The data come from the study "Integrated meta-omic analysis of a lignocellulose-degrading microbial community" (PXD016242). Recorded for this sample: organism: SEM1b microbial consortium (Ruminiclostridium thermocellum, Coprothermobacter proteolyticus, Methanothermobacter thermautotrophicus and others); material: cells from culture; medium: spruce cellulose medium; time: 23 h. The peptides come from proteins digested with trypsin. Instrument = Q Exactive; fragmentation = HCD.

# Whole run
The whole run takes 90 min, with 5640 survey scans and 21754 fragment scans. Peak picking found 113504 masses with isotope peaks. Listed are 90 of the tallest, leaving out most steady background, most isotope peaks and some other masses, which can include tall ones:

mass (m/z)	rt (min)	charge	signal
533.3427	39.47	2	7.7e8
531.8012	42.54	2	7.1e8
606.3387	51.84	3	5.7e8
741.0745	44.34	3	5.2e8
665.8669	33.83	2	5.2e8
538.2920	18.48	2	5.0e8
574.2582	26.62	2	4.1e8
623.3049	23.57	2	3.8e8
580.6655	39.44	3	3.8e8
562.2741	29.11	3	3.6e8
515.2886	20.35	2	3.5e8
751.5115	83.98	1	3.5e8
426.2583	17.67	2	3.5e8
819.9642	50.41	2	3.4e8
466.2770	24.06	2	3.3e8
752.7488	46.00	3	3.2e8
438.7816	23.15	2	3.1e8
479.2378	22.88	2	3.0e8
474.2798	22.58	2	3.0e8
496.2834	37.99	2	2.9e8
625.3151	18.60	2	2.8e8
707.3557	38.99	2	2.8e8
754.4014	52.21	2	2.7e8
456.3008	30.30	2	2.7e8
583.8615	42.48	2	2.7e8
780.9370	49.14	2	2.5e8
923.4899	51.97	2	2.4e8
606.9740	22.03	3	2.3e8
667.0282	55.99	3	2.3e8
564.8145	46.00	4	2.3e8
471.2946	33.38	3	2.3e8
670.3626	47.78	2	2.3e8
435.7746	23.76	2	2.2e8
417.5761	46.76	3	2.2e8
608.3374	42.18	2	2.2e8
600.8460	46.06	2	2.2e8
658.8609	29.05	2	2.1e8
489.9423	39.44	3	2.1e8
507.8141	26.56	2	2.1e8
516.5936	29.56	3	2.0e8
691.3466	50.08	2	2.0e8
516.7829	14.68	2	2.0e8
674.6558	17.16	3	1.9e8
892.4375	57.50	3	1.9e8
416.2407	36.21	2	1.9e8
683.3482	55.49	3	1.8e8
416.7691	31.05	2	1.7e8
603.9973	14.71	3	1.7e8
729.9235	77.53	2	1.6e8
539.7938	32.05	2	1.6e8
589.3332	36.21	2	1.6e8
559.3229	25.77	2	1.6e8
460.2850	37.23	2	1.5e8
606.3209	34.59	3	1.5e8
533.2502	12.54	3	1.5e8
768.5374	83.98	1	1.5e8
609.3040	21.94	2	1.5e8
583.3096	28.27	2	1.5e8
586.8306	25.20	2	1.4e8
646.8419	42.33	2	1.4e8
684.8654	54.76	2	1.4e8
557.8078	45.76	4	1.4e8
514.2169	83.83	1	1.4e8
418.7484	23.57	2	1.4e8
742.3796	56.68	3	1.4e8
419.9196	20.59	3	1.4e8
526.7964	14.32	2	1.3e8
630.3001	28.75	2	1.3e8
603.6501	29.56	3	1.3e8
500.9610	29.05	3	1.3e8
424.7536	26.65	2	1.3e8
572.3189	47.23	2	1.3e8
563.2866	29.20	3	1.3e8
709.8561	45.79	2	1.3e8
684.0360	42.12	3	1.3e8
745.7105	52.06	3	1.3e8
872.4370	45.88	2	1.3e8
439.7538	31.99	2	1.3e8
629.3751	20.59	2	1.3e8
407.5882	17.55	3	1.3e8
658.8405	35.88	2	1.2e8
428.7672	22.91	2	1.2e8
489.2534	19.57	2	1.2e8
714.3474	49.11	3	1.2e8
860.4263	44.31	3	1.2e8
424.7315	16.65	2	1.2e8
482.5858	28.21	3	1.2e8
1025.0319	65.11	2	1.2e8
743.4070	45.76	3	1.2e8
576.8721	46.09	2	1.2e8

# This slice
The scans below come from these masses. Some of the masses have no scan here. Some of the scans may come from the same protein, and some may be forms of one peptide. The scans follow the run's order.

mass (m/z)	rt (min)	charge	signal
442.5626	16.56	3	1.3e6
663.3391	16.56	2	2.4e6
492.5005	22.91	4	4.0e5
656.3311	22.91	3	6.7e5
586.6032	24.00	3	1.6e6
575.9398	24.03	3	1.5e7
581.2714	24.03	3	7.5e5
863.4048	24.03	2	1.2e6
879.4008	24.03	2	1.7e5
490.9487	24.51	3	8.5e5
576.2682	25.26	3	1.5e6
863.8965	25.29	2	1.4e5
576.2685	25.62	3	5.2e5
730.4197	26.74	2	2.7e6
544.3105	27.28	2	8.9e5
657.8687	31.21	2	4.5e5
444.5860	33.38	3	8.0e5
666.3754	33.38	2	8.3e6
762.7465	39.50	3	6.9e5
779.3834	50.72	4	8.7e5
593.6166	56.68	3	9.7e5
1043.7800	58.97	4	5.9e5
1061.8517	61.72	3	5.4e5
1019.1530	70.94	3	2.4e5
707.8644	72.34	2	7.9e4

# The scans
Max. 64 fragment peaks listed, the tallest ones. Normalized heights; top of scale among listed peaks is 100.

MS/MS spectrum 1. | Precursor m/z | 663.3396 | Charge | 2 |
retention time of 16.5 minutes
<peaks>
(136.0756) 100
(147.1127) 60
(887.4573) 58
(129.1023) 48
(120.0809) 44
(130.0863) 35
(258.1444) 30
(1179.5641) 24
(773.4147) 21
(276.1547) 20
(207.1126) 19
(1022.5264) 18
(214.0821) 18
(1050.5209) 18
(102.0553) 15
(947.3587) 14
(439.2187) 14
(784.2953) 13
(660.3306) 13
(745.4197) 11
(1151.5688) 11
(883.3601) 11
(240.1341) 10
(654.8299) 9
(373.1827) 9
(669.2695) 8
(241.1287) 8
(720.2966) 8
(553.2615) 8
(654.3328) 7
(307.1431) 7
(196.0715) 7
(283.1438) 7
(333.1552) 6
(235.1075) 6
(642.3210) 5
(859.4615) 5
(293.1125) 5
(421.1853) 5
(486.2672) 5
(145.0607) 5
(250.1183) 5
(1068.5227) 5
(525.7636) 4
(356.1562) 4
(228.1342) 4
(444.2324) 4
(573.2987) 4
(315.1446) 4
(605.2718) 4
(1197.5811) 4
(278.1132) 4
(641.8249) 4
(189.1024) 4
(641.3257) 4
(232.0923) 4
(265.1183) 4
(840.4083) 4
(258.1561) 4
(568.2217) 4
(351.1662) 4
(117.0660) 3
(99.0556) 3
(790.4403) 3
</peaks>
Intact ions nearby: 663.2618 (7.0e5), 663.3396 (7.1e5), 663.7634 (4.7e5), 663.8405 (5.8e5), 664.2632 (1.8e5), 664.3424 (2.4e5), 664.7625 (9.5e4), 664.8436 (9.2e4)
Ranking:
  TRDISSLNYEK | confident
From: Phenylacetate-coenzyme A ligase (Cthe_0615, A3DD21, Acetivibrio thermocellus)
Peak annotations:
y1	147.1127
y2	276.1547
y3	439.2187
y4	553.2615
y7	840.4083
y9	1068.5227
b2	258.1561
b3	373.1827
b4	486.2672
b5	573.2987
b6	660.3306
b7	773.4147
b8	887.4573
b8++	444.2324
b9	1050.5209
b9++	525.7636
b10	1179.5641
y1-H2O	129.1023
y1-NH3	130.0863
y2-H2O	258.1444
b2-NH3	241.1287
b3-NH3	356.1562
b6-H2O	642.3210
a7	745.4197
a8	859.4615
a9	1022.5264
a10	1151.5688
precursor-H2O++	654.3328
precursor-NH3++	654.8299
internal LN	228.1342
internal NY-CO	250.1183
internal YE-CO	265.1183
internal NY	278.1132
internal YE	293.1125
immonium E	102.0553
immonium Y	136.0756
Apparently also in the isolation window: GSSFYDTM[+15.9949]NC[+57.0215]K, 2+, precursor 663.26. Ions: b2 145.0607, b3 232.0923, y2 307.1431, y3 421.1853, y4 568.2217, y5 669.2695, y6 784.2953, y7 947.3587

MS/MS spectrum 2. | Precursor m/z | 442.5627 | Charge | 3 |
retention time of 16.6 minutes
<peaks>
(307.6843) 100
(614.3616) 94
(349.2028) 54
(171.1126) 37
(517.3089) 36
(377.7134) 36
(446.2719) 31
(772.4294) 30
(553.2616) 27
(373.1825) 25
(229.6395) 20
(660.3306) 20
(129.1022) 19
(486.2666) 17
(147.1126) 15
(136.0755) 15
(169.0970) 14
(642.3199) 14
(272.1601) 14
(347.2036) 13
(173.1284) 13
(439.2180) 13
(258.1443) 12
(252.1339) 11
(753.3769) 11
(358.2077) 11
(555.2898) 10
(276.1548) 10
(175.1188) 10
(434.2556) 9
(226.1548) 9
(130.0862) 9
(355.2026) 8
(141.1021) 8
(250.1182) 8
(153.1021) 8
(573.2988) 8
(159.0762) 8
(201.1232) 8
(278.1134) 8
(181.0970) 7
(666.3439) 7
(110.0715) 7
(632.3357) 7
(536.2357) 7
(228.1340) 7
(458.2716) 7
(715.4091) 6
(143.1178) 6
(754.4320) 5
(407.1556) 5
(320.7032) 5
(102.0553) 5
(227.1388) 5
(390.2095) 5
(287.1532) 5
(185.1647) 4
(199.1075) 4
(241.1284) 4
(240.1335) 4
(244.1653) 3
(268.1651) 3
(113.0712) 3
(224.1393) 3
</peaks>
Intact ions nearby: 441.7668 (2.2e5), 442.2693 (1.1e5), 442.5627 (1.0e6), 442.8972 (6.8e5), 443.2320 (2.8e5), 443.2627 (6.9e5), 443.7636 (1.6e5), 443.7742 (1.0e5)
Same neutral mass as scan 1, at another charge and at about the same time. Shared peaks include that scan's b3, b4, b5, b6, y1, y2, y3 and y4.
Ranking:
  TRDISSLNYEK | confident
From: Phenylacetate-coenzyme A ligase (Cthe_0615, A3DD21, Acetivibrio thermocellus)
Peak annotations:
y1	147.1126
y2	276.1548
y3	439.2180
y4	553.2616
y5	666.3439
y6	753.3769
b3	373.1825
b4	486.2666
b5	573.2988
b5++	287.1532
b6	660.3306
y1-H2O	129.1022
y1-NH3	130.0862
y2-H2O	258.1443
y4-NH3	536.2357
b2-NH3	241.1284
b5-H2O	555.2898
b6-H2O	642.3199
a4	458.2716
a6	632.3357
internal NYE	407.1556
immonium E	102.0553
immonium Y	136.0755
Apparently also in the isolation window: IGTPAVTAR, 2+, precursor 443.26. Ions: b2 171.1126, y1 175.1188, b3 272.1601, y3 347.2036, y4 446.2719, y5 517.3089, y6 614.3616, y7 715.4091, y8 772.4294

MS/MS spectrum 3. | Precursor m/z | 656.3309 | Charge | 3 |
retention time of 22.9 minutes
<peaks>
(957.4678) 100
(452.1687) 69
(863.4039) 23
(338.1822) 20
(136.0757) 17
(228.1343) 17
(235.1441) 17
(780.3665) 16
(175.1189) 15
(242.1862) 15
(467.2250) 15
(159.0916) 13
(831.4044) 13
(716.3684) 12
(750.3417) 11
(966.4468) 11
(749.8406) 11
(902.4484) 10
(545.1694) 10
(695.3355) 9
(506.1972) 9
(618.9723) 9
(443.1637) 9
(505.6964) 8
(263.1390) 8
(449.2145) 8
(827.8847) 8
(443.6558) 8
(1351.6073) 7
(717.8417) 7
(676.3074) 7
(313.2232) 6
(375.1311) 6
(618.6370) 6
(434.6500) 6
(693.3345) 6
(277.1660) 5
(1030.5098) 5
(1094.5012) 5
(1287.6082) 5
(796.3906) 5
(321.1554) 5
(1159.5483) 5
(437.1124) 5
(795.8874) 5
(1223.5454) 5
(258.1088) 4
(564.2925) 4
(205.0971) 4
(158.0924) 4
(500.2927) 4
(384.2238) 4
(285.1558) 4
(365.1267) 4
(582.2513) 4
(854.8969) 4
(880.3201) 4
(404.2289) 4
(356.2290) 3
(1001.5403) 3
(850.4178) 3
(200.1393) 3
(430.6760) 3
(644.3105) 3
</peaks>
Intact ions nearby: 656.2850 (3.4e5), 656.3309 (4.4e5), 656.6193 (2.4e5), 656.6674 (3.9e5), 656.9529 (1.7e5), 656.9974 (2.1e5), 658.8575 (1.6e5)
Ranking:
  LKAGVFGAEQWSENM[+15.9949]RK | confident
From: Phenylacetate-coenzyme A ligase (Cthe_0615, A3DD21, Acetivibrio thermocellus)
Peak annotations:
y4	564.2925
y5	693.3345
y6	780.3665
y7	966.4468
y8	1094.5012
y9	1223.5454
y11	1351.6073
y11++	676.3074
y12++	749.8406
y14++	827.8847
y15++	863.4039
y16+++	618.6370
b2	242.1862
b3	313.2232
b10	1001.5403
y4-CH4SO	500.2927
y6-CH4SO	716.3684
y7-CH4SO	902.4484
y8-CH4SO	1030.5098
y9-CH4SO	1159.5483
y11-CH4SO	1287.6082
y11-CH4SO++	644.3105
y12-CH4SO++	717.8417
y14-CH4SO++	795.8874
y15-CH4SO++	831.4044
y15-NH3++	854.8969
internal AGV	228.1343
internal GAE	258.1088
internal KAGV	356.2290
immonium W	159.0916
y16+++ iso1	618.9723
y12++ iso1	750.3417
y14-CH4SO++ iso1	796.3906

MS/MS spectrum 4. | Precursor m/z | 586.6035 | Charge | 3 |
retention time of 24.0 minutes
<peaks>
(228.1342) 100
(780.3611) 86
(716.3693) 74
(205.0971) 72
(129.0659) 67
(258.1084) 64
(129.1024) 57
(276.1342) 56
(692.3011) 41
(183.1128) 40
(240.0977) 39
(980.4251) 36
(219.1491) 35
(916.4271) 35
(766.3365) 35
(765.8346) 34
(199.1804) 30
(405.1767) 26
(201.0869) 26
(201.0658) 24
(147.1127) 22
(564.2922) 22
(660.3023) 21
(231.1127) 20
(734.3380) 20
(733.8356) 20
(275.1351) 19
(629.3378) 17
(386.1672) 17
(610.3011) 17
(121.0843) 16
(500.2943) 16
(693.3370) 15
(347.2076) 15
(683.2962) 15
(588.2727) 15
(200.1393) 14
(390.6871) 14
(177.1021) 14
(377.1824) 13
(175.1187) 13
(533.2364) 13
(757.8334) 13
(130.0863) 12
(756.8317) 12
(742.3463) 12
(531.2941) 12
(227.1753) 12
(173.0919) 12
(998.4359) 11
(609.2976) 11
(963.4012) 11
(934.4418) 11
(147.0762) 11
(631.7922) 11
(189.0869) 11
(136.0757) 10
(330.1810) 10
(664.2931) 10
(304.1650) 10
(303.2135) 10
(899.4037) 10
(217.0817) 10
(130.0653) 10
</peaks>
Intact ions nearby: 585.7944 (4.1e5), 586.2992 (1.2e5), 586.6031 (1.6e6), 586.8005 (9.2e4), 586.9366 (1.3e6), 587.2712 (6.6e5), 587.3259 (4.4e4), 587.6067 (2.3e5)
Compared with scan 3, the neutral mass is about 209.18 Da lighter. The peaks in common include scan 3's y4, y5 and y6.
Ranking:
  AGVFGAEQW[+31.9898]SENM[+15.9949]RK | fairly confident
From: Phenylacetate-coenzyme A ligase (Cthe_0615, A3DD21, Acetivibrio thermocellus)
Peak annotations:
y1	147.1127
y2	303.2135
y4	564.2922
y5	693.3370
y6	780.3611
y6++	390.6871
y7	998.4359
y11++	692.3011
y12++	765.8346
b2	129.0659
b3	228.1342
y1-H2O	129.1024
y1-NH3	130.0863
y4-CH4SO	500.2943
y5-CH4SO	629.3378
y6-CH4SO	716.3693
y7-CH4SO	934.4418
y7-H2O	980.4251
y11-CH4SO++	660.3023
y11-H2O++	683.2962
y12-CH4SO++	733.8356
y12-H2O++	756.8317
b8-H2O	742.3463
a3	200.1393
internal GAE-H2O	240.0977
internal GAE	258.1084
internal FGA	276.1342
internal GVF	304.1650
internal GAEQ	386.1672
internal FGAE	405.1767
y12-CH4SO++ iso1	734.3380
y12++ iso1	766.3365

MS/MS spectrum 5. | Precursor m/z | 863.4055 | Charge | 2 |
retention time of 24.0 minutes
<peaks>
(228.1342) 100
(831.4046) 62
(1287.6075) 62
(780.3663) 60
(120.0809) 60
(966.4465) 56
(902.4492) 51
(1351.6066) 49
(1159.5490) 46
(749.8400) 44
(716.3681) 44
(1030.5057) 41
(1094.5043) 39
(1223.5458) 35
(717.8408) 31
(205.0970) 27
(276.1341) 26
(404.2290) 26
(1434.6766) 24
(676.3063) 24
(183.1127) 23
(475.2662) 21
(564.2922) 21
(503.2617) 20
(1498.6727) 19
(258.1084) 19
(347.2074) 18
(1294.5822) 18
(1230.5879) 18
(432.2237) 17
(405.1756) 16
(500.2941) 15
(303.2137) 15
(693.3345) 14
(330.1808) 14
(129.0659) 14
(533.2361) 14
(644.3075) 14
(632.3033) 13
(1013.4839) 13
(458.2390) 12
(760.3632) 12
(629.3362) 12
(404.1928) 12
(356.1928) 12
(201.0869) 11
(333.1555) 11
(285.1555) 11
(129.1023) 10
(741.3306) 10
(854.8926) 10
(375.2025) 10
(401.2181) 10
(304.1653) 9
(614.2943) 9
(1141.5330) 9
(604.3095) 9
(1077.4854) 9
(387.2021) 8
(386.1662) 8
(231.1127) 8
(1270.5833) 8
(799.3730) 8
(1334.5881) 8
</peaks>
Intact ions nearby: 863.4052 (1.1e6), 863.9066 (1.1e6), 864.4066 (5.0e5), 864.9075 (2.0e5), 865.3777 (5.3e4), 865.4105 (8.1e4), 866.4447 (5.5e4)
Compared with scan 4, this peptide measures about 31.99 Da lighter. Shared peaks include scan 4's b2, b3, y2, y4, y5 and y6. Moved by the same mass, divided by the ion's charge: that scan's y7 to 966.4465, y11++ to 676.3063, y12++ to 749.8400.
Ranking:
  AGVFGAEQWSENM[+15.9949]RK | confident
From: Phenylacetate-coenzyme A ligase (Cthe_0615, A3DD21, Acetivibrio thermocellus)
Peak annotations:
y2	303.2137
y4	564.2922
y5	693.3345
y6	780.3663
y7	966.4465
y8	1094.5043
y9	1223.5458
y10	1294.5822
y11	1351.6066
y11++	676.3063
y12	1498.6727
y12++	749.8400
y13++	799.3730
b2	129.0659
b3	228.1342
b4	375.2025
b5	432.2237
b6	503.2617
b7	632.3033
b8	760.3632
y1-H2O	129.1023
y4-CH4SO	500.2941
y5-CH4SO	629.3362
y6-CH4SO	716.3681
y7-CH4SO	902.4492
y8-CH4SO	1030.5057
y8-NH3	1077.4854
y9-CH4SO	1159.5490
y10-CH4SO	1230.5879
y11-CH4SO	1287.6075
y11-NH3	1334.5881
y11-CH4SO++	644.3075
y12-CH4SO	1434.6766
y12-CH4SO++	717.8408
y12-NH3++	741.3306
b7-H2O	614.2943
a4	347.2074
a5	404.2290
a6	475.2662
a7	604.3095
precursor-CH4SO++	831.4046
precursor-NH3++	854.8926
internal AE	201.0869
internal FG	205.0970
internal EQ	258.1084
internal FGA	276.1341
internal GVF	304.1653
internal GAEQ	386.1662
internal FGAE	405.1756
immonium F	120.0809

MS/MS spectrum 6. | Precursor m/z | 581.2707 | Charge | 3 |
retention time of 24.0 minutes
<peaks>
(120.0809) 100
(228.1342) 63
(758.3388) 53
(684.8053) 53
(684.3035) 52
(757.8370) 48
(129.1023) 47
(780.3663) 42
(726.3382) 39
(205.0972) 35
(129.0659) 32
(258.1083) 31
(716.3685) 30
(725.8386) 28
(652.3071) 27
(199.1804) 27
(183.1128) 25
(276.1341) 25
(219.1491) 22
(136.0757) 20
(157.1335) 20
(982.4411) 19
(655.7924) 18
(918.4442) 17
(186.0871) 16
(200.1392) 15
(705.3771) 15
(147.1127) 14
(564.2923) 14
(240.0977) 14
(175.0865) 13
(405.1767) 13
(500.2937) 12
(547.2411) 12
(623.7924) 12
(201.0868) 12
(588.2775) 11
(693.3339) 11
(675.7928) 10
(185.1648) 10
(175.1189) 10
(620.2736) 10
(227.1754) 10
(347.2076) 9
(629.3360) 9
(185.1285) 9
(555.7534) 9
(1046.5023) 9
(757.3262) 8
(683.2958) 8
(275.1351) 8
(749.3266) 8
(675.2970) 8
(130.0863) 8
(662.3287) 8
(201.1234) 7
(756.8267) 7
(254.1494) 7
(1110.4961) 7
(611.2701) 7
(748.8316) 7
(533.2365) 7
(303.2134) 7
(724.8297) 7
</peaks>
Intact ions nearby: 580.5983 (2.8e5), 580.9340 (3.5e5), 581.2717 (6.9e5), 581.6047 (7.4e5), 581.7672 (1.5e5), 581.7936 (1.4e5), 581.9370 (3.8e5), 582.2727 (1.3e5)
Against scan 5, this peptide measures about 15.99 Da heavier. Shared peaks include that scan's b2, b3, y2, y4, y5 and y6. Shifted by that mass, divided by the ion's charge: scan 5's y7 to 982.4411, y8 to 1110.4961, y11++ to 684.3035, y12++ to 757.8370.
Ranking:
  AGVFGAEQW[+15.9949]SENM[+15.9949]RK | fairly confident
From: Phenylacetate-coenzyme A ligase (Cthe_0615, A3DD21, Acetivibrio thermocellus)
Peak annotations:
y1	147.1127
y2	303.2134
y4	564.2923
y5	693.3339
y6	780.3663
y7	982.4411
y8	1110.4961
y8++	555.7534
y9++	620.2736
y10++	655.7924
y11++	684.3035
y12++	757.8370
b2	129.0659
b3	228.1342
y1-H2O	129.1023
y1-NH3	130.0863
y4-CH4SO	500.2937
y5-CH4SO	629.3360
y6-CH4SO	716.3685
y7-CH4SO	918.4442
y8-CH4SO	1046.5023
y8-NH3++	547.2411
y9-CH4SO++	588.2775
y9-H2O++	611.2701
y10-CH4SO++	623.7924
y11-CH4SO++	652.3071
y11-H2O++	675.2970
y11-NH3++	675.7928
y12-CH4SO++	725.8386
y12-H2O++	748.8316
y12-NH3++	749.3266
a3	200.1392
internal AE	201.0868
internal FG	205.0972
internal EQ-H2O	240.0977
internal EQ	258.1083
internal FGA	276.1341
internal FGAE	405.1767
immonium F	120.0809
y11++ iso1	684.8053
y12-CH4SO++ iso1	726.3382
y12++ iso1	758.3388

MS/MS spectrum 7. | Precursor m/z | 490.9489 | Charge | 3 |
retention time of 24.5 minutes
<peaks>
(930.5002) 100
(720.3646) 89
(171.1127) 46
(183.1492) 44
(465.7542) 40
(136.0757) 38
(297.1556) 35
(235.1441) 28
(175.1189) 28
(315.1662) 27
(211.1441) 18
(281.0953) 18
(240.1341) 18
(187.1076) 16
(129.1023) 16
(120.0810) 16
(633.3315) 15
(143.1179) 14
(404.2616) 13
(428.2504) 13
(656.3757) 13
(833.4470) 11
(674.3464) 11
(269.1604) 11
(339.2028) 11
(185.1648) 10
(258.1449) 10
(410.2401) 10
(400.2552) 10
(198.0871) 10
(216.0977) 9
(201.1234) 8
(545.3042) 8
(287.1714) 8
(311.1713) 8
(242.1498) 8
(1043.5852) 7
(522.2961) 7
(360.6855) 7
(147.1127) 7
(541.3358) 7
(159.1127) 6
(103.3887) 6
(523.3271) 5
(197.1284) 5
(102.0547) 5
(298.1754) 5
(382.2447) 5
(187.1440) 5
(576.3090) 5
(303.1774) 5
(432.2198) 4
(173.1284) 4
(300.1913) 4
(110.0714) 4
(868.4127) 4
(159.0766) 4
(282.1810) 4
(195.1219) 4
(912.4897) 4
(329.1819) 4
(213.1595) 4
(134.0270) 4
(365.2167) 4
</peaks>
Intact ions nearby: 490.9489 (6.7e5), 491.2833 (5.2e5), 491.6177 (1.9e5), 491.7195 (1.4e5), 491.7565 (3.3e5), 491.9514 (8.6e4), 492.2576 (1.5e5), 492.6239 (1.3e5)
Ranking:
  IGASVIPISGGN[+0.9840]TKR | confident
From: Phenylacetate-coenzyme A ligase (Cthe_0615, A3DD21, Acetivibrio thermocellus)
Peak annotations:
y1	175.1189
y3	404.2616
y5	576.3090
y6	633.3315
y7	720.3646
y7++	360.6855
y8	833.4470
y9	930.5002
y9++	465.7542
y10	1043.5852
y10++	522.2961
b2	171.1127
b3	242.1498
b4	329.1819
b5	428.2504
b6	541.3358
y9-H2O	912.4897
b4-H2O	311.1713
b5-H2O	410.2401
b6-H2O	523.3271
a2	143.1179
a5	400.2552
internal AS	159.0766
internal SV-CO	159.1127
internal IS-CO	173.1284
internal IP-CO	183.1492
internal VI-CO	185.1648
internal SV	187.1076
internal GAS-H2O	198.0871
internal IS	201.1234
internal IP	211.1441
internal VI	213.1595
internal GAS	216.0977
internal ASV-H2O	240.1341
internal ASV	258.1449
internal SVI-H2O	282.1810
internal PIS	298.1754
internal SVI	300.1913
internal GASV	315.1662

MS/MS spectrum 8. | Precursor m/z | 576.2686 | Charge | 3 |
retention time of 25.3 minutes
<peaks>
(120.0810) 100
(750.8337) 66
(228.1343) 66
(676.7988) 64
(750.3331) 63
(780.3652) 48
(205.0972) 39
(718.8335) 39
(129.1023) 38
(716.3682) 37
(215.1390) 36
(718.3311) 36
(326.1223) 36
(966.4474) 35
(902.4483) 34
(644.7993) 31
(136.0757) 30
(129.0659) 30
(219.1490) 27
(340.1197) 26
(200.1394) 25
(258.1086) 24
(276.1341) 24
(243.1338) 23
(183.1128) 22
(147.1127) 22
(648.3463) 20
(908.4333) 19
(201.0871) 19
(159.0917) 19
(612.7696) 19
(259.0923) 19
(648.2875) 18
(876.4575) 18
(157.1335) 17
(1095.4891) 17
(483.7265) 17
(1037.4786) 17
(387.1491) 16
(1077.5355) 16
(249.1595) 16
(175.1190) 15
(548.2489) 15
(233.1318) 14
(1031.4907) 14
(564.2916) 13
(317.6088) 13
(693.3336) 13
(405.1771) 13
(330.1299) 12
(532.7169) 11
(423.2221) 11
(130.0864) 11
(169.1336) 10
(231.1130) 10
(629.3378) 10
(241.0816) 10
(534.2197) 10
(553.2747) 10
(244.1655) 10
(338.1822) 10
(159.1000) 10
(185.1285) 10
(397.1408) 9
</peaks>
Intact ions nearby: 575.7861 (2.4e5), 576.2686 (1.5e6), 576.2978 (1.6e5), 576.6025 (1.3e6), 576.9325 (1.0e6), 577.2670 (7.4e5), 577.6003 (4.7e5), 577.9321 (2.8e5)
Compared with scan 5, this peptide measures about 0.99 Da heavier. Recurring here: scan 5's b2, b3, y4, y5, y6 and y7. Moved by the same mass, divided by the ion's charge: that scan's y8 to 1095.4891, y11++ to 676.7988, y12++ to 750.3331.
Ranking:
  AGVFGAEQ[+0.9840]WSENM[+15.9949]RK | confident
From: Phenylacetate-coenzyme A ligase (Cthe_0615, A3DD21, Acetivibrio thermocellus)
Peak annotations:
y1	147.1127
y4	564.2916
y5	693.3336
y6	780.3652
y7	966.4474
y7++	483.7265
y8	1095.4891
y8++	548.2489
y9++	612.7696
y10++	648.2875
y11++	676.7988
y12++	750.3331
b2	129.0659
b3	228.1343
y1-H2O	129.1023
y1-NH3	130.0864
y5-CH4SO	629.3378
y6-CH4SO	716.3682
y7-CH4SO	902.4483
y8-CH4SO	1031.4907
y11-CH4SO++	644.7993
y12-CH4SO++	718.3311
a3	200.1394
internal GAE	258.1086
internal FGA	276.1341
internal AEQ[+0.9840]	330.1299
internal GAEQ[+0.9840]	387.1491
internal FGAE	405.1771
immonium F	120.0810
immonium W	159.0917
y12-CH4SO++ iso1	718.8335
y12++ iso1	750.8337

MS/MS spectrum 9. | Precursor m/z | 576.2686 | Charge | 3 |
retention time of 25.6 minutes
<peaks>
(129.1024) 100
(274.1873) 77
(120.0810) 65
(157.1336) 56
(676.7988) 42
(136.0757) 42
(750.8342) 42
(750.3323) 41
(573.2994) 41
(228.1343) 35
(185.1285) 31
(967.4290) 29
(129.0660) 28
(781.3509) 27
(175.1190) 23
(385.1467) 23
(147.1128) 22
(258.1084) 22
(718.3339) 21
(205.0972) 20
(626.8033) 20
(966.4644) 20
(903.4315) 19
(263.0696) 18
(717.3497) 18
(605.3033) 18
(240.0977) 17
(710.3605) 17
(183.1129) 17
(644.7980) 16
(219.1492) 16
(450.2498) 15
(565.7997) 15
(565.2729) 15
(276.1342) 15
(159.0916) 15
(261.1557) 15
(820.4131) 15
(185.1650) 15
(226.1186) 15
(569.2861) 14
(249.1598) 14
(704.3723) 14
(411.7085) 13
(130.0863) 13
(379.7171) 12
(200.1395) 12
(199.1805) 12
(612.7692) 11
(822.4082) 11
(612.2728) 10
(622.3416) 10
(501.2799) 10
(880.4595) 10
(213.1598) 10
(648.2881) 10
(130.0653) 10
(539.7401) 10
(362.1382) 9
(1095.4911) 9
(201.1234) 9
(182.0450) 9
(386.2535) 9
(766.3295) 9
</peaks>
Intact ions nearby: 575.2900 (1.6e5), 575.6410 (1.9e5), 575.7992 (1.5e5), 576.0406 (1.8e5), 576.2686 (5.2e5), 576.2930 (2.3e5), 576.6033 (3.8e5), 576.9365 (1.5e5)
Same precursor as scan 8 and at about the same time. A modification may sit on another residue here, which would move the fragments between the two sites. Recurring here: scan 8's b2, b3, y1, y8, y9++, y10++, y11++ and y12++.
Ranking:
  AGVFGAEQWSEN[+0.9840]M[+15.9949]RK | confident
From: Phenylacetate-coenzyme A ligase (Cthe_0615, A3DD21, Acetivibrio thermocellus)
Peak annotations:
y1	147.1128
y3	450.2498
y4	565.2729
y6	781.3509
y7	967.4290
y8	1095.4911
y9++	612.7692
y10++	648.2881
y11++	676.7988
y12++	750.3323
b2	129.0660
b3	228.1343
y1-H2O	129.1024
y1-NH3	130.0863
y3-CH4SO	386.2535
y4-CH4SO	501.2799
y6-CH4SO	717.3497
y7-CH4SO	903.4315
y8-NH3++	539.7401
y11-CH4SO++	644.7980
y12-CH4SO++	718.3339
a3	200.1395
internal GAE-H2O	240.0977
internal GAE	258.1084
internal FGA	276.1342
immonium F	120.0810
immonium W	159.0916
y12++ iso1	750.8342

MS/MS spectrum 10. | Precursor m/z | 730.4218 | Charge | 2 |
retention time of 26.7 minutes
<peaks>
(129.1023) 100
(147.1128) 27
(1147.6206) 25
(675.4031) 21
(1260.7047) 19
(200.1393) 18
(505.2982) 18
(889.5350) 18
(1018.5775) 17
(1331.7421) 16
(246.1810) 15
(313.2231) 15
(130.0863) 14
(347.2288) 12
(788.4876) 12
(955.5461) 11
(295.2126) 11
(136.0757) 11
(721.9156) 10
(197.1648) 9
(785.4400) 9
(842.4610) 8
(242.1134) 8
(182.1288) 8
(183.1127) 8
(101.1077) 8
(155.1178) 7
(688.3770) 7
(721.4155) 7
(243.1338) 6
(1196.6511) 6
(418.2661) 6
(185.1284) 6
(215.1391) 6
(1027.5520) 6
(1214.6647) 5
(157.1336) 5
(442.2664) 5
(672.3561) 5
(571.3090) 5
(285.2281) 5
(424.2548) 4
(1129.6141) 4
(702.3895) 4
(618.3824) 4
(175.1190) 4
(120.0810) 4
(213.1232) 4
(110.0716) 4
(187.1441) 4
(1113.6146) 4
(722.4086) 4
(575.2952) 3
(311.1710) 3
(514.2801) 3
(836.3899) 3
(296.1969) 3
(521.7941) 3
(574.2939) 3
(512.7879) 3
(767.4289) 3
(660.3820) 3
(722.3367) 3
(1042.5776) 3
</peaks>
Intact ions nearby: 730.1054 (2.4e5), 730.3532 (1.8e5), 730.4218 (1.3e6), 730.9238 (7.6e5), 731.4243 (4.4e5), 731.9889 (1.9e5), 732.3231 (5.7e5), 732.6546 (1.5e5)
Ranking:
  KAIEETLGISATVK | confident
From: Phenylacetate-coenzyme A ligase (Cthe_0615, A3DD21, Acetivibrio thermocellus)
Peak annotations:
y1	147.1128
y2	246.1810
y3	347.2288
y4	418.2661
y5	505.2982
y6	618.3824
y7	675.4031
y8	788.4876
y9	889.5350
y10	1018.5775
y11	1147.6206
y12	1260.7047
y13	1331.7421
b2	200.1393
b3	313.2231
b4	442.2664
b5	571.3090
b6	672.3561
b7	785.4400
b8	842.4610
b9	955.5461
b10	1042.5776
b10++	521.7941
b11	1113.6146
b12	1214.6647
y1-H2O	129.1023
y1-NH3	130.0863
y11-H2O	1129.6141
b2-H2O	182.1288
b2-NH3	183.1127
b3-H2O	295.2126
b3-NH3	296.1969
b4-H2O	424.2548
b7-H2O	767.4289
b10-H2O++	512.7879
b12-H2O	1196.6511
a1	101.1077
a3	285.2281
precursor-H2O++	721.4155
precursor-NH3++	721.9156
internal AI-CO	157.1336
internal AI	185.1284
internal TL-CO	187.1441
internal TL	215.1391
internal IE	243.1338

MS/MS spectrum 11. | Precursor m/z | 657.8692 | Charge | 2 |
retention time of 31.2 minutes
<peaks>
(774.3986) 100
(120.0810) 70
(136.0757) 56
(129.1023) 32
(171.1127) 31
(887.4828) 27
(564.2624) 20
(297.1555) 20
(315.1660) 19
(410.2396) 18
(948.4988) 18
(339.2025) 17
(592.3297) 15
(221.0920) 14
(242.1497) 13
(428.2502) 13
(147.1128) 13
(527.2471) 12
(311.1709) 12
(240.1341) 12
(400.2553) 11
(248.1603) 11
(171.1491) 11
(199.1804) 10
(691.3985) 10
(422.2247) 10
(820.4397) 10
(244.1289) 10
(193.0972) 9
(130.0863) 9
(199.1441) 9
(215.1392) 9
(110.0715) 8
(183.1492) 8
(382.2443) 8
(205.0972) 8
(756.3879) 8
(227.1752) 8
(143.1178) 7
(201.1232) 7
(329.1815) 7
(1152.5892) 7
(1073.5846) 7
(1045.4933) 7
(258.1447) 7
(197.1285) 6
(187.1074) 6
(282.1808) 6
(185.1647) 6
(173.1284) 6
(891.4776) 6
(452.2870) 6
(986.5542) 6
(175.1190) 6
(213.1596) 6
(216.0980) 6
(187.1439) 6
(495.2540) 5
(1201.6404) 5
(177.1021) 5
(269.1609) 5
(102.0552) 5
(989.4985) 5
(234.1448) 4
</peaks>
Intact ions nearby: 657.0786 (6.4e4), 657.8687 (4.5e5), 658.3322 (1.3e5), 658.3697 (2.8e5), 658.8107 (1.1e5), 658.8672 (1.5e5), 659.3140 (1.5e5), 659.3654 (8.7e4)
Against scan 7, the neutral mass is about 156.10 Da lighter. The peaks in common include scan 7's b2, b3, b4 and b5. Shifted by that mass: scan 7's y3 to 248.1603 (y2 here), y7 to 564.2624 (y6 here), y9 to 774.3986 (y8 here), y10 to 887.4828 (y9 here).
Ranking:
  IGASVIPISGGN[+0.9840]TK | fairly confident
From: Phenylacetate-coenzyme A ligase (Cthe_0615, A3DD21, Acetivibrio thermocellus)
Peak annotations:
y1	147.1128
y2	248.1603
y6	564.2624
y8	774.3986
y9	887.4828
y10	986.5542
y11	1073.5846
y13	1201.6404
b2	171.1127
b3	242.1497
b4	329.1815
b5	428.2502
y1-H2O	129.1023
y1-NH3	130.0863
y8-H2O	756.3879
b4-H2O	311.1709
b5-H2O	410.2396
a2	143.1178
a5	400.2553
internal GAS	216.0980
internal ASV-H2O	240.1341
internal ASV	258.1447
internal GASV	315.1660
internal PISGGN[+0.9840]	527.2471

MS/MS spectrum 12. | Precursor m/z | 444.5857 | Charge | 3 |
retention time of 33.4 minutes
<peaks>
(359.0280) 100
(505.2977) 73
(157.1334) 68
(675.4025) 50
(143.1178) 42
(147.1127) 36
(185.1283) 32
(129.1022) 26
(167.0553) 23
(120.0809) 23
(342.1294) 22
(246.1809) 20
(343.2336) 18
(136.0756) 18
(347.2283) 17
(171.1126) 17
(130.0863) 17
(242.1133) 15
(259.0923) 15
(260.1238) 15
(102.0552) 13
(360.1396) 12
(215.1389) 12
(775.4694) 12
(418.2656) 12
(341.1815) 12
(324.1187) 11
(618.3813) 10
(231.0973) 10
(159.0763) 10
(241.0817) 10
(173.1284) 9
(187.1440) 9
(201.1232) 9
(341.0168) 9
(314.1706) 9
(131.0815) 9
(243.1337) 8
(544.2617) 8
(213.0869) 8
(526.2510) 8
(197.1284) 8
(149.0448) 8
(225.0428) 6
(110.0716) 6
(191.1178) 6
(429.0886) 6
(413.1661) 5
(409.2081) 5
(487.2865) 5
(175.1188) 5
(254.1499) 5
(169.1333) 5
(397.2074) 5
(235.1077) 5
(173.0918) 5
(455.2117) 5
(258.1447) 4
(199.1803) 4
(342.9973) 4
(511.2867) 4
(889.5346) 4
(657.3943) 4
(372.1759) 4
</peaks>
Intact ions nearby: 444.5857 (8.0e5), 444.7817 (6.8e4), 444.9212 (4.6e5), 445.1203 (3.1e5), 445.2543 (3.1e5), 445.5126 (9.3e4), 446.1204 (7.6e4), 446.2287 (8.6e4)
Relative to scan 10, the neutral mass is about 128.09 Da lighter. Recurring here: scan 10's y1, y2, y3, y4, y5, y6, y7 and y9. Shifted by that mass: that scan's b3 to 185.1283 (b2 here), b4 to 314.1706 (b3 here), b6 to 544.2617 (b5 here).
Ranking:
  AIEETLGISATVK | confident
From: Phenylacetate-coenzyme A ligase (Cthe_0615, A3DD21, Acetivibrio thermocellus)
Peak annotations:
y1	147.1127
y2	246.1809
y3	347.2283
y4	418.2656
y5	505.2977
y6	618.3813
y7	675.4025
y9	889.5346
b2	185.1283
b3	314.1706
b5	544.2617
y1-H2O	129.1022
y1-NH3	130.0863
y4-NH3++	201.1232
y5-H2O	487.2865
y7-H2O	657.3943
b5-H2O	526.2510
a2	157.1334
internal SAT-H2O	242.1133
internal GIS	258.1447
internal SAT	260.1238
internal EET-H2O	342.1294
internal EET	360.1396
internal IEE	372.1759
immonium E	102.0552

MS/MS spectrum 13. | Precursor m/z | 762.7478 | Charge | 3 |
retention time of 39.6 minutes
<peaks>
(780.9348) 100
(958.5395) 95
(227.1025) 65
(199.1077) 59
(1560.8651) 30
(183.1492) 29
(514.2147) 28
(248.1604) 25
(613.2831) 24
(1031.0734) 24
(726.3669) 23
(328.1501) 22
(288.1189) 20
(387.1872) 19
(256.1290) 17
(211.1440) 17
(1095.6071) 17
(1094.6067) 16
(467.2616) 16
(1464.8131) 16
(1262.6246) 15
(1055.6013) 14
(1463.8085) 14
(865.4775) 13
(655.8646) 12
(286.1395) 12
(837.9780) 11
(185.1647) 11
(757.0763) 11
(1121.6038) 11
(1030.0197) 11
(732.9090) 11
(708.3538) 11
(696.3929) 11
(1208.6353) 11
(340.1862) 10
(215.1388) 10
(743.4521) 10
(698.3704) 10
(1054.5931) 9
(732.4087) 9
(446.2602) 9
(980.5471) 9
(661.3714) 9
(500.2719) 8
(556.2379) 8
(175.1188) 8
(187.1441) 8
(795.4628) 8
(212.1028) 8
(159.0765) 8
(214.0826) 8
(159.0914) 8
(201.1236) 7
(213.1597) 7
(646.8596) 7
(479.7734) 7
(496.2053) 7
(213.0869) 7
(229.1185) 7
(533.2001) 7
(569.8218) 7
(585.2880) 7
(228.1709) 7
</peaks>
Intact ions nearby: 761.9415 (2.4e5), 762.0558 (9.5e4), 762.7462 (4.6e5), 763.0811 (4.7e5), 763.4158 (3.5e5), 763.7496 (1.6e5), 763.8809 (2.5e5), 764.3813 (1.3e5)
Ranking:
  PETGEVLPPGSKGELVFSTITK | fairly confident
From: Phenylacetate-coenzyme A ligase (Cthe_0615, A3DD21, Acetivibrio thermocellus)
Peak annotations:
y2	248.1604
y6	696.3929
y7	795.4628
y10	1094.6067
y14	1463.8085
y14++	732.4087
y15	1560.8651
y15++	780.9348
b2	227.1025
b3	328.1501
b5	514.2147
b6	613.2831
b7	726.3669
y6-NH3++	340.1862
y8-NH3++	446.2602
y12-NH3++	646.8596
b5-H2O	496.2053
b7-H2O	708.3538
a2	199.1077
a6	585.2880
a7	698.3704
precursor-NH3+++	757.0763
internal TG	159.0765
internal LP-CO	183.1492
internal VL-CO	185.1647
internal TI-CO	187.1441
internal EV-CO	201.1236
internal LP	211.1440
internal VL	213.1597
internal TI	215.1388
internal EV	229.1185
internal GEV	286.1395
internal ETG	288.1189
internal TGEV	387.1872
internal PPGSK	467.2616
y14++ iso1	732.9090
y10 iso1	1095.6071
y14 iso1	1464.8131

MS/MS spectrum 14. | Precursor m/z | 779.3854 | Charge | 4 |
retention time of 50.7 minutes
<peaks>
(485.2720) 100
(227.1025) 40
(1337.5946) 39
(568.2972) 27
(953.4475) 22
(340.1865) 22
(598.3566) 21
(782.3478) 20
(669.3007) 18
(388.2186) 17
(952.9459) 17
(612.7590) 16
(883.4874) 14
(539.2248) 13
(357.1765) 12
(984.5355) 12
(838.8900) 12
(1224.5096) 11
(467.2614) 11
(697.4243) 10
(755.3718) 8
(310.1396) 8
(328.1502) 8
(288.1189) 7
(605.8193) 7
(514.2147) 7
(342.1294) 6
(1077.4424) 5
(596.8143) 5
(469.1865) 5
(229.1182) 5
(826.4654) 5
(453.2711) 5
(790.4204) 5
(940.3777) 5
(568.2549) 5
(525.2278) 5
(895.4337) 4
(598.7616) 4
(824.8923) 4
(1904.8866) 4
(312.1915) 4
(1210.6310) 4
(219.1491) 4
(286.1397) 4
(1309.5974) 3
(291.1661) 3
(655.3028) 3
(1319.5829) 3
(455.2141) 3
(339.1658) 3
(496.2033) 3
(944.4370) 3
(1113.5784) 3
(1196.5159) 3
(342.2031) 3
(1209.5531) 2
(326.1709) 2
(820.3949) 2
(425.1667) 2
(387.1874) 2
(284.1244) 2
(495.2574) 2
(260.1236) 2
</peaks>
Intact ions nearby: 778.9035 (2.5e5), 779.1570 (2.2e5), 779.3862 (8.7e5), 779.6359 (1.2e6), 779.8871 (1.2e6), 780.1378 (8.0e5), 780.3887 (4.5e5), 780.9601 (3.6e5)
Ranking: none found

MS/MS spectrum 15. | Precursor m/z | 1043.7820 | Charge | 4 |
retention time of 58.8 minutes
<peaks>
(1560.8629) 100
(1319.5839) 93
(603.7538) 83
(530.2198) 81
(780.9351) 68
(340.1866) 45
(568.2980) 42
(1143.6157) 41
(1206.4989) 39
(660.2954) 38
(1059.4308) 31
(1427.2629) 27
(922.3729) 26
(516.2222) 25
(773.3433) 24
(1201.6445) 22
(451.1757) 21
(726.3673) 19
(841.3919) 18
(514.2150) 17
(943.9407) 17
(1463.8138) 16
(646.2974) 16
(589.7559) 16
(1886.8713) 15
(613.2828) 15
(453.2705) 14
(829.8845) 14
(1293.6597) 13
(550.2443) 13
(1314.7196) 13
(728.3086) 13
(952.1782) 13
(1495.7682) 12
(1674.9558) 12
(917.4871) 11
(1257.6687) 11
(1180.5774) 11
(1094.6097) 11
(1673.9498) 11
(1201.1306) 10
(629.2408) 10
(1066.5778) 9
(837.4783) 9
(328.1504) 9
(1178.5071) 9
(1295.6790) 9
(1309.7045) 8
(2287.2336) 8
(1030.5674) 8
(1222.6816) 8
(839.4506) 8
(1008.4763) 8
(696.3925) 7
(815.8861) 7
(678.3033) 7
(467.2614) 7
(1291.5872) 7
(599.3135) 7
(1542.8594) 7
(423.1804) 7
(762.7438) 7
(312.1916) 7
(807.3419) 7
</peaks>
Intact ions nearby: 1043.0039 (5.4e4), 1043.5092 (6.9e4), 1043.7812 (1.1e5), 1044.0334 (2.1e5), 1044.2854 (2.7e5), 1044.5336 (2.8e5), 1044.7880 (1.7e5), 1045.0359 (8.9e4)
Against scan 13, the neutral mass is about 1885.88 Da heavier. Shared peaks include that scan's y6, y10, y14, y15 and y15++.
Ranking:
  C[+39.9949]GLHVQEDHFIPEIIDPETGEVLPPGSKGELVFSTITK | leaning
From: Phenylacetate-coenzyme A ligase (Cthe_0615, A3DD21, Acetivibrio thermocellus), if the peptide is right
Peak annotations:
y6	696.3925
y10	1094.6097
y14	1463.8138
y15	1560.8629
y15++	780.9351
y16	1673.9498
y16++	837.4783
y20++	1030.5674
y22++	1143.6157
y22+++	762.7438
y23++	1201.1306
y24++	1257.6687
y27++	1427.2629
b4	451.1757
b5	550.2443
b6	678.3033
b7	807.3419
b8	922.3729
b9	1059.4308
b9++	530.2198
b10	1206.4989
b10++	603.7538
b11	1319.5839
b11++	660.2954
b13++	773.3433
b14++	829.8845
b16	1886.8713
b16++	943.9407
y6-NH3++	340.1866
y15-H2O	1542.8594
a4	423.1804
a10	1178.5071
a11	1291.5872
internal PET	328.1504
internal IPEI	453.2705
internal PPGSK	467.2614
internal PETGE	514.2150
internal PEIID	568.2980
internal PETGEV	613.2828
y16 iso1	1674.9558

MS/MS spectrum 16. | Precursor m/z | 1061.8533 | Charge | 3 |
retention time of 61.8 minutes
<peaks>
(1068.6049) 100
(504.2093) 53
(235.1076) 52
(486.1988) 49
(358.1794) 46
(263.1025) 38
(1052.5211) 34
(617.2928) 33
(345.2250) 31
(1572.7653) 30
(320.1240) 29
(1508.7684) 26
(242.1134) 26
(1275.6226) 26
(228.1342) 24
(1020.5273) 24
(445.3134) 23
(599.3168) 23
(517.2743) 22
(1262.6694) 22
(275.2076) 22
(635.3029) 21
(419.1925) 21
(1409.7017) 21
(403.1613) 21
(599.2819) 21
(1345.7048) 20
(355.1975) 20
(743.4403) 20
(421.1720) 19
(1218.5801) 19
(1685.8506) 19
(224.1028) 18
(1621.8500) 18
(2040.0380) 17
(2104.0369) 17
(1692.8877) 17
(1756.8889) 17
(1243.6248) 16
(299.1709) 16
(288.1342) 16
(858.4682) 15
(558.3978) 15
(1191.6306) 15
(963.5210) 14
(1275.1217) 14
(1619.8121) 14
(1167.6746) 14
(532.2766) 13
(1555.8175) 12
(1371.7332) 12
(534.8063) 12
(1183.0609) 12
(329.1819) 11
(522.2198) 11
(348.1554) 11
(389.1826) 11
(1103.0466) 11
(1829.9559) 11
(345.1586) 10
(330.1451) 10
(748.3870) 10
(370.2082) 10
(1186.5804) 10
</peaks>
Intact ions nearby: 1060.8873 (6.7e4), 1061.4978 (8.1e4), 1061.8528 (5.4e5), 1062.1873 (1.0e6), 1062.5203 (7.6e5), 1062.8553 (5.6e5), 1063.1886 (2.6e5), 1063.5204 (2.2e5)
Ranking:
  DFGTTILAC[+57.0215]TPSYALYM[+15.9949]AEVM[+15.9949]EELGIKK | confident
From: Phenylacetate-coenzyme A ligase (Cthe_0615, A3DD21, Acetivibrio thermocellus)
Peak annotations:
y2	275.2076
y4	445.3134
y5	558.3978
y8	963.5210
y10	1191.6306
y11	1262.6694
y12	1409.7017
y13	1572.7653
y14	1685.8506
y15	1756.8889
y18	2104.0369
y18++	1052.5211
y19++	1103.0466
y20++	1183.0609
y21++	1218.5801
y22++	1275.1217
b2	263.1025
b3	320.1240
b4	421.1720
b5	522.2198
b6	635.3029
b7	748.3870
y12-CH4SO	1345.7048
y13-CH4SO	1508.7684
y14-CH4SO	1621.8500
y15-CH4SO	1692.8877
y18-CH4SO	2040.0380
y18-CH4SO++	1020.5273
y21-CH4SO++	1186.5804
b4-H2O	403.1613
b5-H2O	504.2093
b6-H2O	617.2928
a2	235.1076
internal PSY-H2O	330.1451
internal LAC[+57.0215]	345.1586
internal PSY	348.1554
internal PSYA	419.1925
internal PSYAL	532.2766
y22++ iso1	1275.6226

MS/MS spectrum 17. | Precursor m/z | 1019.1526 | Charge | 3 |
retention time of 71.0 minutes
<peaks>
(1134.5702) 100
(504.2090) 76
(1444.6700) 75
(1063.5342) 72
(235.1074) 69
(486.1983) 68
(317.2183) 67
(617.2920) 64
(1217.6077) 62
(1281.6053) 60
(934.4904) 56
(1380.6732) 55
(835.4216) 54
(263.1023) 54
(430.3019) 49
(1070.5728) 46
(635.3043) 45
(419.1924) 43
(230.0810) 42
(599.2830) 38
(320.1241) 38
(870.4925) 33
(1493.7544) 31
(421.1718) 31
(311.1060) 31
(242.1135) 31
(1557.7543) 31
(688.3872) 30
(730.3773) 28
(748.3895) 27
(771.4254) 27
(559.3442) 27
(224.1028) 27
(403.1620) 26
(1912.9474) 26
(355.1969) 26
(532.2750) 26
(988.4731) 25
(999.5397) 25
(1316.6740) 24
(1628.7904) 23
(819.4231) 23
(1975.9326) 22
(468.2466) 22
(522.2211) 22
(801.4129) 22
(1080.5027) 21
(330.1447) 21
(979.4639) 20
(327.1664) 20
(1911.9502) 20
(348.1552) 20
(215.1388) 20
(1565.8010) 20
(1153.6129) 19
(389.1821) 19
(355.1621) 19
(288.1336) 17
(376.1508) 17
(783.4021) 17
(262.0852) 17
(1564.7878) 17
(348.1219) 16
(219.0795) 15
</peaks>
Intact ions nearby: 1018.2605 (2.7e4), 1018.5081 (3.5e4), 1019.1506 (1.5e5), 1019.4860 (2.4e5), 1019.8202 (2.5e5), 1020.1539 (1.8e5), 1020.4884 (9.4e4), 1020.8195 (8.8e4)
Against scan 16, this peptide measures about 128.10 Da lighter. Shared peaks include that scan's b2, b3, b4, b5, b6 and b7. Shifted by that mass: scan 16's y4 to 317.2183 (y3 here), y5 to 430.3019 (y4 here), y8 to 835.4216 (y7 here), y10 to 1063.5342 (y9 here), y11 to 1134.5702 (y10 here).
Ranking:
  DFGTTILAC[+57.0215]TPSYALYM[+15.9949]AEVM[+15.9949]EELGIK | confident
From: Phenylacetate-coenzyme A ligase (Cthe_0615, A3DD21, Acetivibrio thermocellus)
Peak annotations:
y3	317.2183
y4	430.3019
y5	559.3442
y6	688.3872
y7	835.4216
y8	934.4904
y9	1063.5342
y9++	532.2750
y10	1134.5702
y11	1281.6053
y12	1444.6700
y13	1557.7543
y14	1628.7904
y17	1975.9326
y17++	988.4731
b2	263.1023
b3	320.1241
b4	421.1718
b5	522.2211
b6	635.3043
b7	748.3895
b8	819.4231
b9	979.4639
b10	1080.5027
y7-CH4SO	771.4254
y8-CH4SO	870.4925
y9-CH4SO	999.5397
y10-CH4SO	1070.5728
y11-CH4SO	1217.6077
y12-CH4SO	1380.6732
y13-CH4SO	1493.7544
y14-CH4SO	1564.7878
y17-CH4SO	1911.9502
b4-H2O	403.1620
b5-H2O	504.2090
b6-H2O	617.2920
b7-H2O	730.3773
b8-H2O	801.4129
a2	235.1074
internal TI	215.1388
internal M[+15.9949]A	219.0795
internal C[+57.0215]T	262.0852
internal YM[+15.9949]	311.1060
internal PSY-H2O	330.1447
internal M[+15.9949]AE	348.1219
internal PSY	348.1552
internal EVM[+15.9949]	376.1508
internal PSYA	419.1924
y14-CH4SO iso1	1565.8010
y17-CH4SO iso1	1912.9474

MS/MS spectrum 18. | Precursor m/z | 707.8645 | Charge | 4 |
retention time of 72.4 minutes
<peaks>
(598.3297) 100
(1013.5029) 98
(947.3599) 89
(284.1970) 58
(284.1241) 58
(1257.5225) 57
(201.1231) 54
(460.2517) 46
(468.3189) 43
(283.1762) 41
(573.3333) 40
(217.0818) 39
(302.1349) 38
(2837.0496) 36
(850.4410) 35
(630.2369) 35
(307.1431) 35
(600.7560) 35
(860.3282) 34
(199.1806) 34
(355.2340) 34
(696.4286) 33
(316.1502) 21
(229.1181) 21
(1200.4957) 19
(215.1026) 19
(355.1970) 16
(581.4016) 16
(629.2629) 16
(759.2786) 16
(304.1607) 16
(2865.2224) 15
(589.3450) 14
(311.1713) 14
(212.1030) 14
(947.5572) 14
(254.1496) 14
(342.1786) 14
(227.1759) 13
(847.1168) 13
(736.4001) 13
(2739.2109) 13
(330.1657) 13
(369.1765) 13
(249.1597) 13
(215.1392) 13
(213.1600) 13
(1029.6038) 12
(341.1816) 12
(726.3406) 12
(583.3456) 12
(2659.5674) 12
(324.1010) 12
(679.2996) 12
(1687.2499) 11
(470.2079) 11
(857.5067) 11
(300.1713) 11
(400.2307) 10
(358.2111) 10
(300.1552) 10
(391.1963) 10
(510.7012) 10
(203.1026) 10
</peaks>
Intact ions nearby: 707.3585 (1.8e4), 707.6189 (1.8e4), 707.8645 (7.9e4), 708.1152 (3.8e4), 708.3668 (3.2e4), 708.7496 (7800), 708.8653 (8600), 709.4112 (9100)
Ranking:
  LGIIAIDIYGLSEVIGPGVSTEC[+57.0215]YC[+57.0215]K selected as M+1 | confident
From: Phenylacetate-coenzyme A ligase (Cthe_0615, A3DD21, Acetivibrio thermocellus)
Peak annotations:
y2	307.1431
y3	470.2079
y4	630.2369
y5	759.2786
y6	860.3282
y7	947.3599
y10	1200.4957
y10++	600.7560
y11	1257.5225
y11++	629.2629
b3	284.1970
b5	468.3189
b6	581.4016
b7	696.4286
b10	1029.6038
y13-H2O++	726.3406
internal GPG	212.1030
internal PGV	254.1496
internal AID	300.1552
internal GPGV	311.1713
internal SEV	316.1502
internal LSE	330.1657
internal PGVS	341.1816
internal GIIA	355.2340

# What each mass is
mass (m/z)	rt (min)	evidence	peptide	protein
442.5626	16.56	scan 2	TRDISSLNYEK	Phenylacetate-coenzyme A ligase (A3DD21)
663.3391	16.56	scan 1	TRDISSLNYEK	Phenylacetate-coenzyme A ligase (A3DD21)
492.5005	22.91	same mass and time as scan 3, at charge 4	LKAGVFGAEQWSENM[+15.9949]RK	Phenylacetate-coenzyme A ligase (A3DD21)
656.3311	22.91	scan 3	LKAGVFGAEQWSENM[+15.9949]RK	Phenylacetate-coenzyme A ligase (A3DD21)
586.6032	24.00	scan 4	AGVFGAEQW[+31.9898]SENM[+15.9949]RK	Phenylacetate-coenzyme A ligase (A3DD21)
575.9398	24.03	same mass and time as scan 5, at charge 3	AGVFGAEQWSENM[+15.9949]RK	Phenylacetate-coenzyme A ligase (A3DD21)
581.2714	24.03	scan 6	AGVFGAEQW[+15.9949]SENM[+15.9949]RK	Phenylacetate-coenzyme A ligase (A3DD21)
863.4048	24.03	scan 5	AGVFGAEQWSENM[+15.9949]RK	Phenylacetate-coenzyme A ligase (A3DD21)
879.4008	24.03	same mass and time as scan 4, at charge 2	AGVFGAEQW[+31.9898]SENM[+15.9949]RK	Phenylacetate-coenzyme A ligase (A3DD21)
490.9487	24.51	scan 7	IGASVIPISGGN[+0.9840]TKR	Phenylacetate-coenzyme A ligase (A3DD21)
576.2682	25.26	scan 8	AGVFGAEQ[+0.9840]WSENM[+15.9949]RK	Phenylacetate-coenzyme A ligase (A3DD21)
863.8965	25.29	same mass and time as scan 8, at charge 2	AGVFGAEQ[+0.9840]WSENM[+15.9949]RK	Phenylacetate-coenzyme A ligase (A3DD21)
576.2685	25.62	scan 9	AGVFGAEQWSEN[+0.9840]M[+15.9949]RK	Phenylacetate-coenzyme A ligase (A3DD21)
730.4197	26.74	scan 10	KAIEETLGISATVK	Phenylacetate-coenzyme A ligase (A3DD21)
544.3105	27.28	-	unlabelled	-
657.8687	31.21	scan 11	IGASVIPISGGN[+0.9840]TK	Phenylacetate-coenzyme A ligase (A3DD21)
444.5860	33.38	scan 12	AIEETLGISATVK	Phenylacetate-coenzyme A ligase (A3DD21)
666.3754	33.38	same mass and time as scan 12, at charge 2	AIEETLGISATVK	Phenylacetate-coenzyme A ligase (A3DD21)
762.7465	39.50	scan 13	PETGEVLPPGSKGELVFSTITK	Phenylacetate-coenzyme A ligase (A3DD21)
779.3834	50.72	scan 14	unlabelled	-
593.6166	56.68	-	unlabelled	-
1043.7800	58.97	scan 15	C[+39.9949]GLHVQEDHFIPEIIDPETGEVLPPGSKGELVFSTITK (uncertain)	Phenylacetate-coenzyme A ligase (A3DD21), if the peptide is right
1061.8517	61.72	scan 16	DFGTTILAC[+57.0215]TPSYALYM[+15.9949]AEVM[+15.9949]EELGIKK	Phenylacetate-coenzyme A ligase (A3DD21)
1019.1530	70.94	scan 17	DFGTTILAC[+57.0215]TPSYALYM[+15.9949]AEVM[+15.9949]EELGIK	Phenylacetate-coenzyme A ligase (A3DD21)
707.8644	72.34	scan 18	LGIIAIDIYGLSEVIGPGVSTEC[+57.0215]YC[+57.0215]K selected as M+1	Phenylacetate-coenzyme A ligase (A3DD21)

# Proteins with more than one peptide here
- Scans 1, 2, 3, 4, 5, 6, 7, 8, 9, 10, 11, 12, 13, 16, 17 and 18: 11 peptides of Phenylacetate-coenzyme A ligase (Cthe_0615, A3DD21, Acetivibrio thermocellus). These scans cover residues 152-166, 173-200, 205-221, 227-252, 269-290, 300-310 and 397-410 of its 433 residues. Scan 15 may belong here too.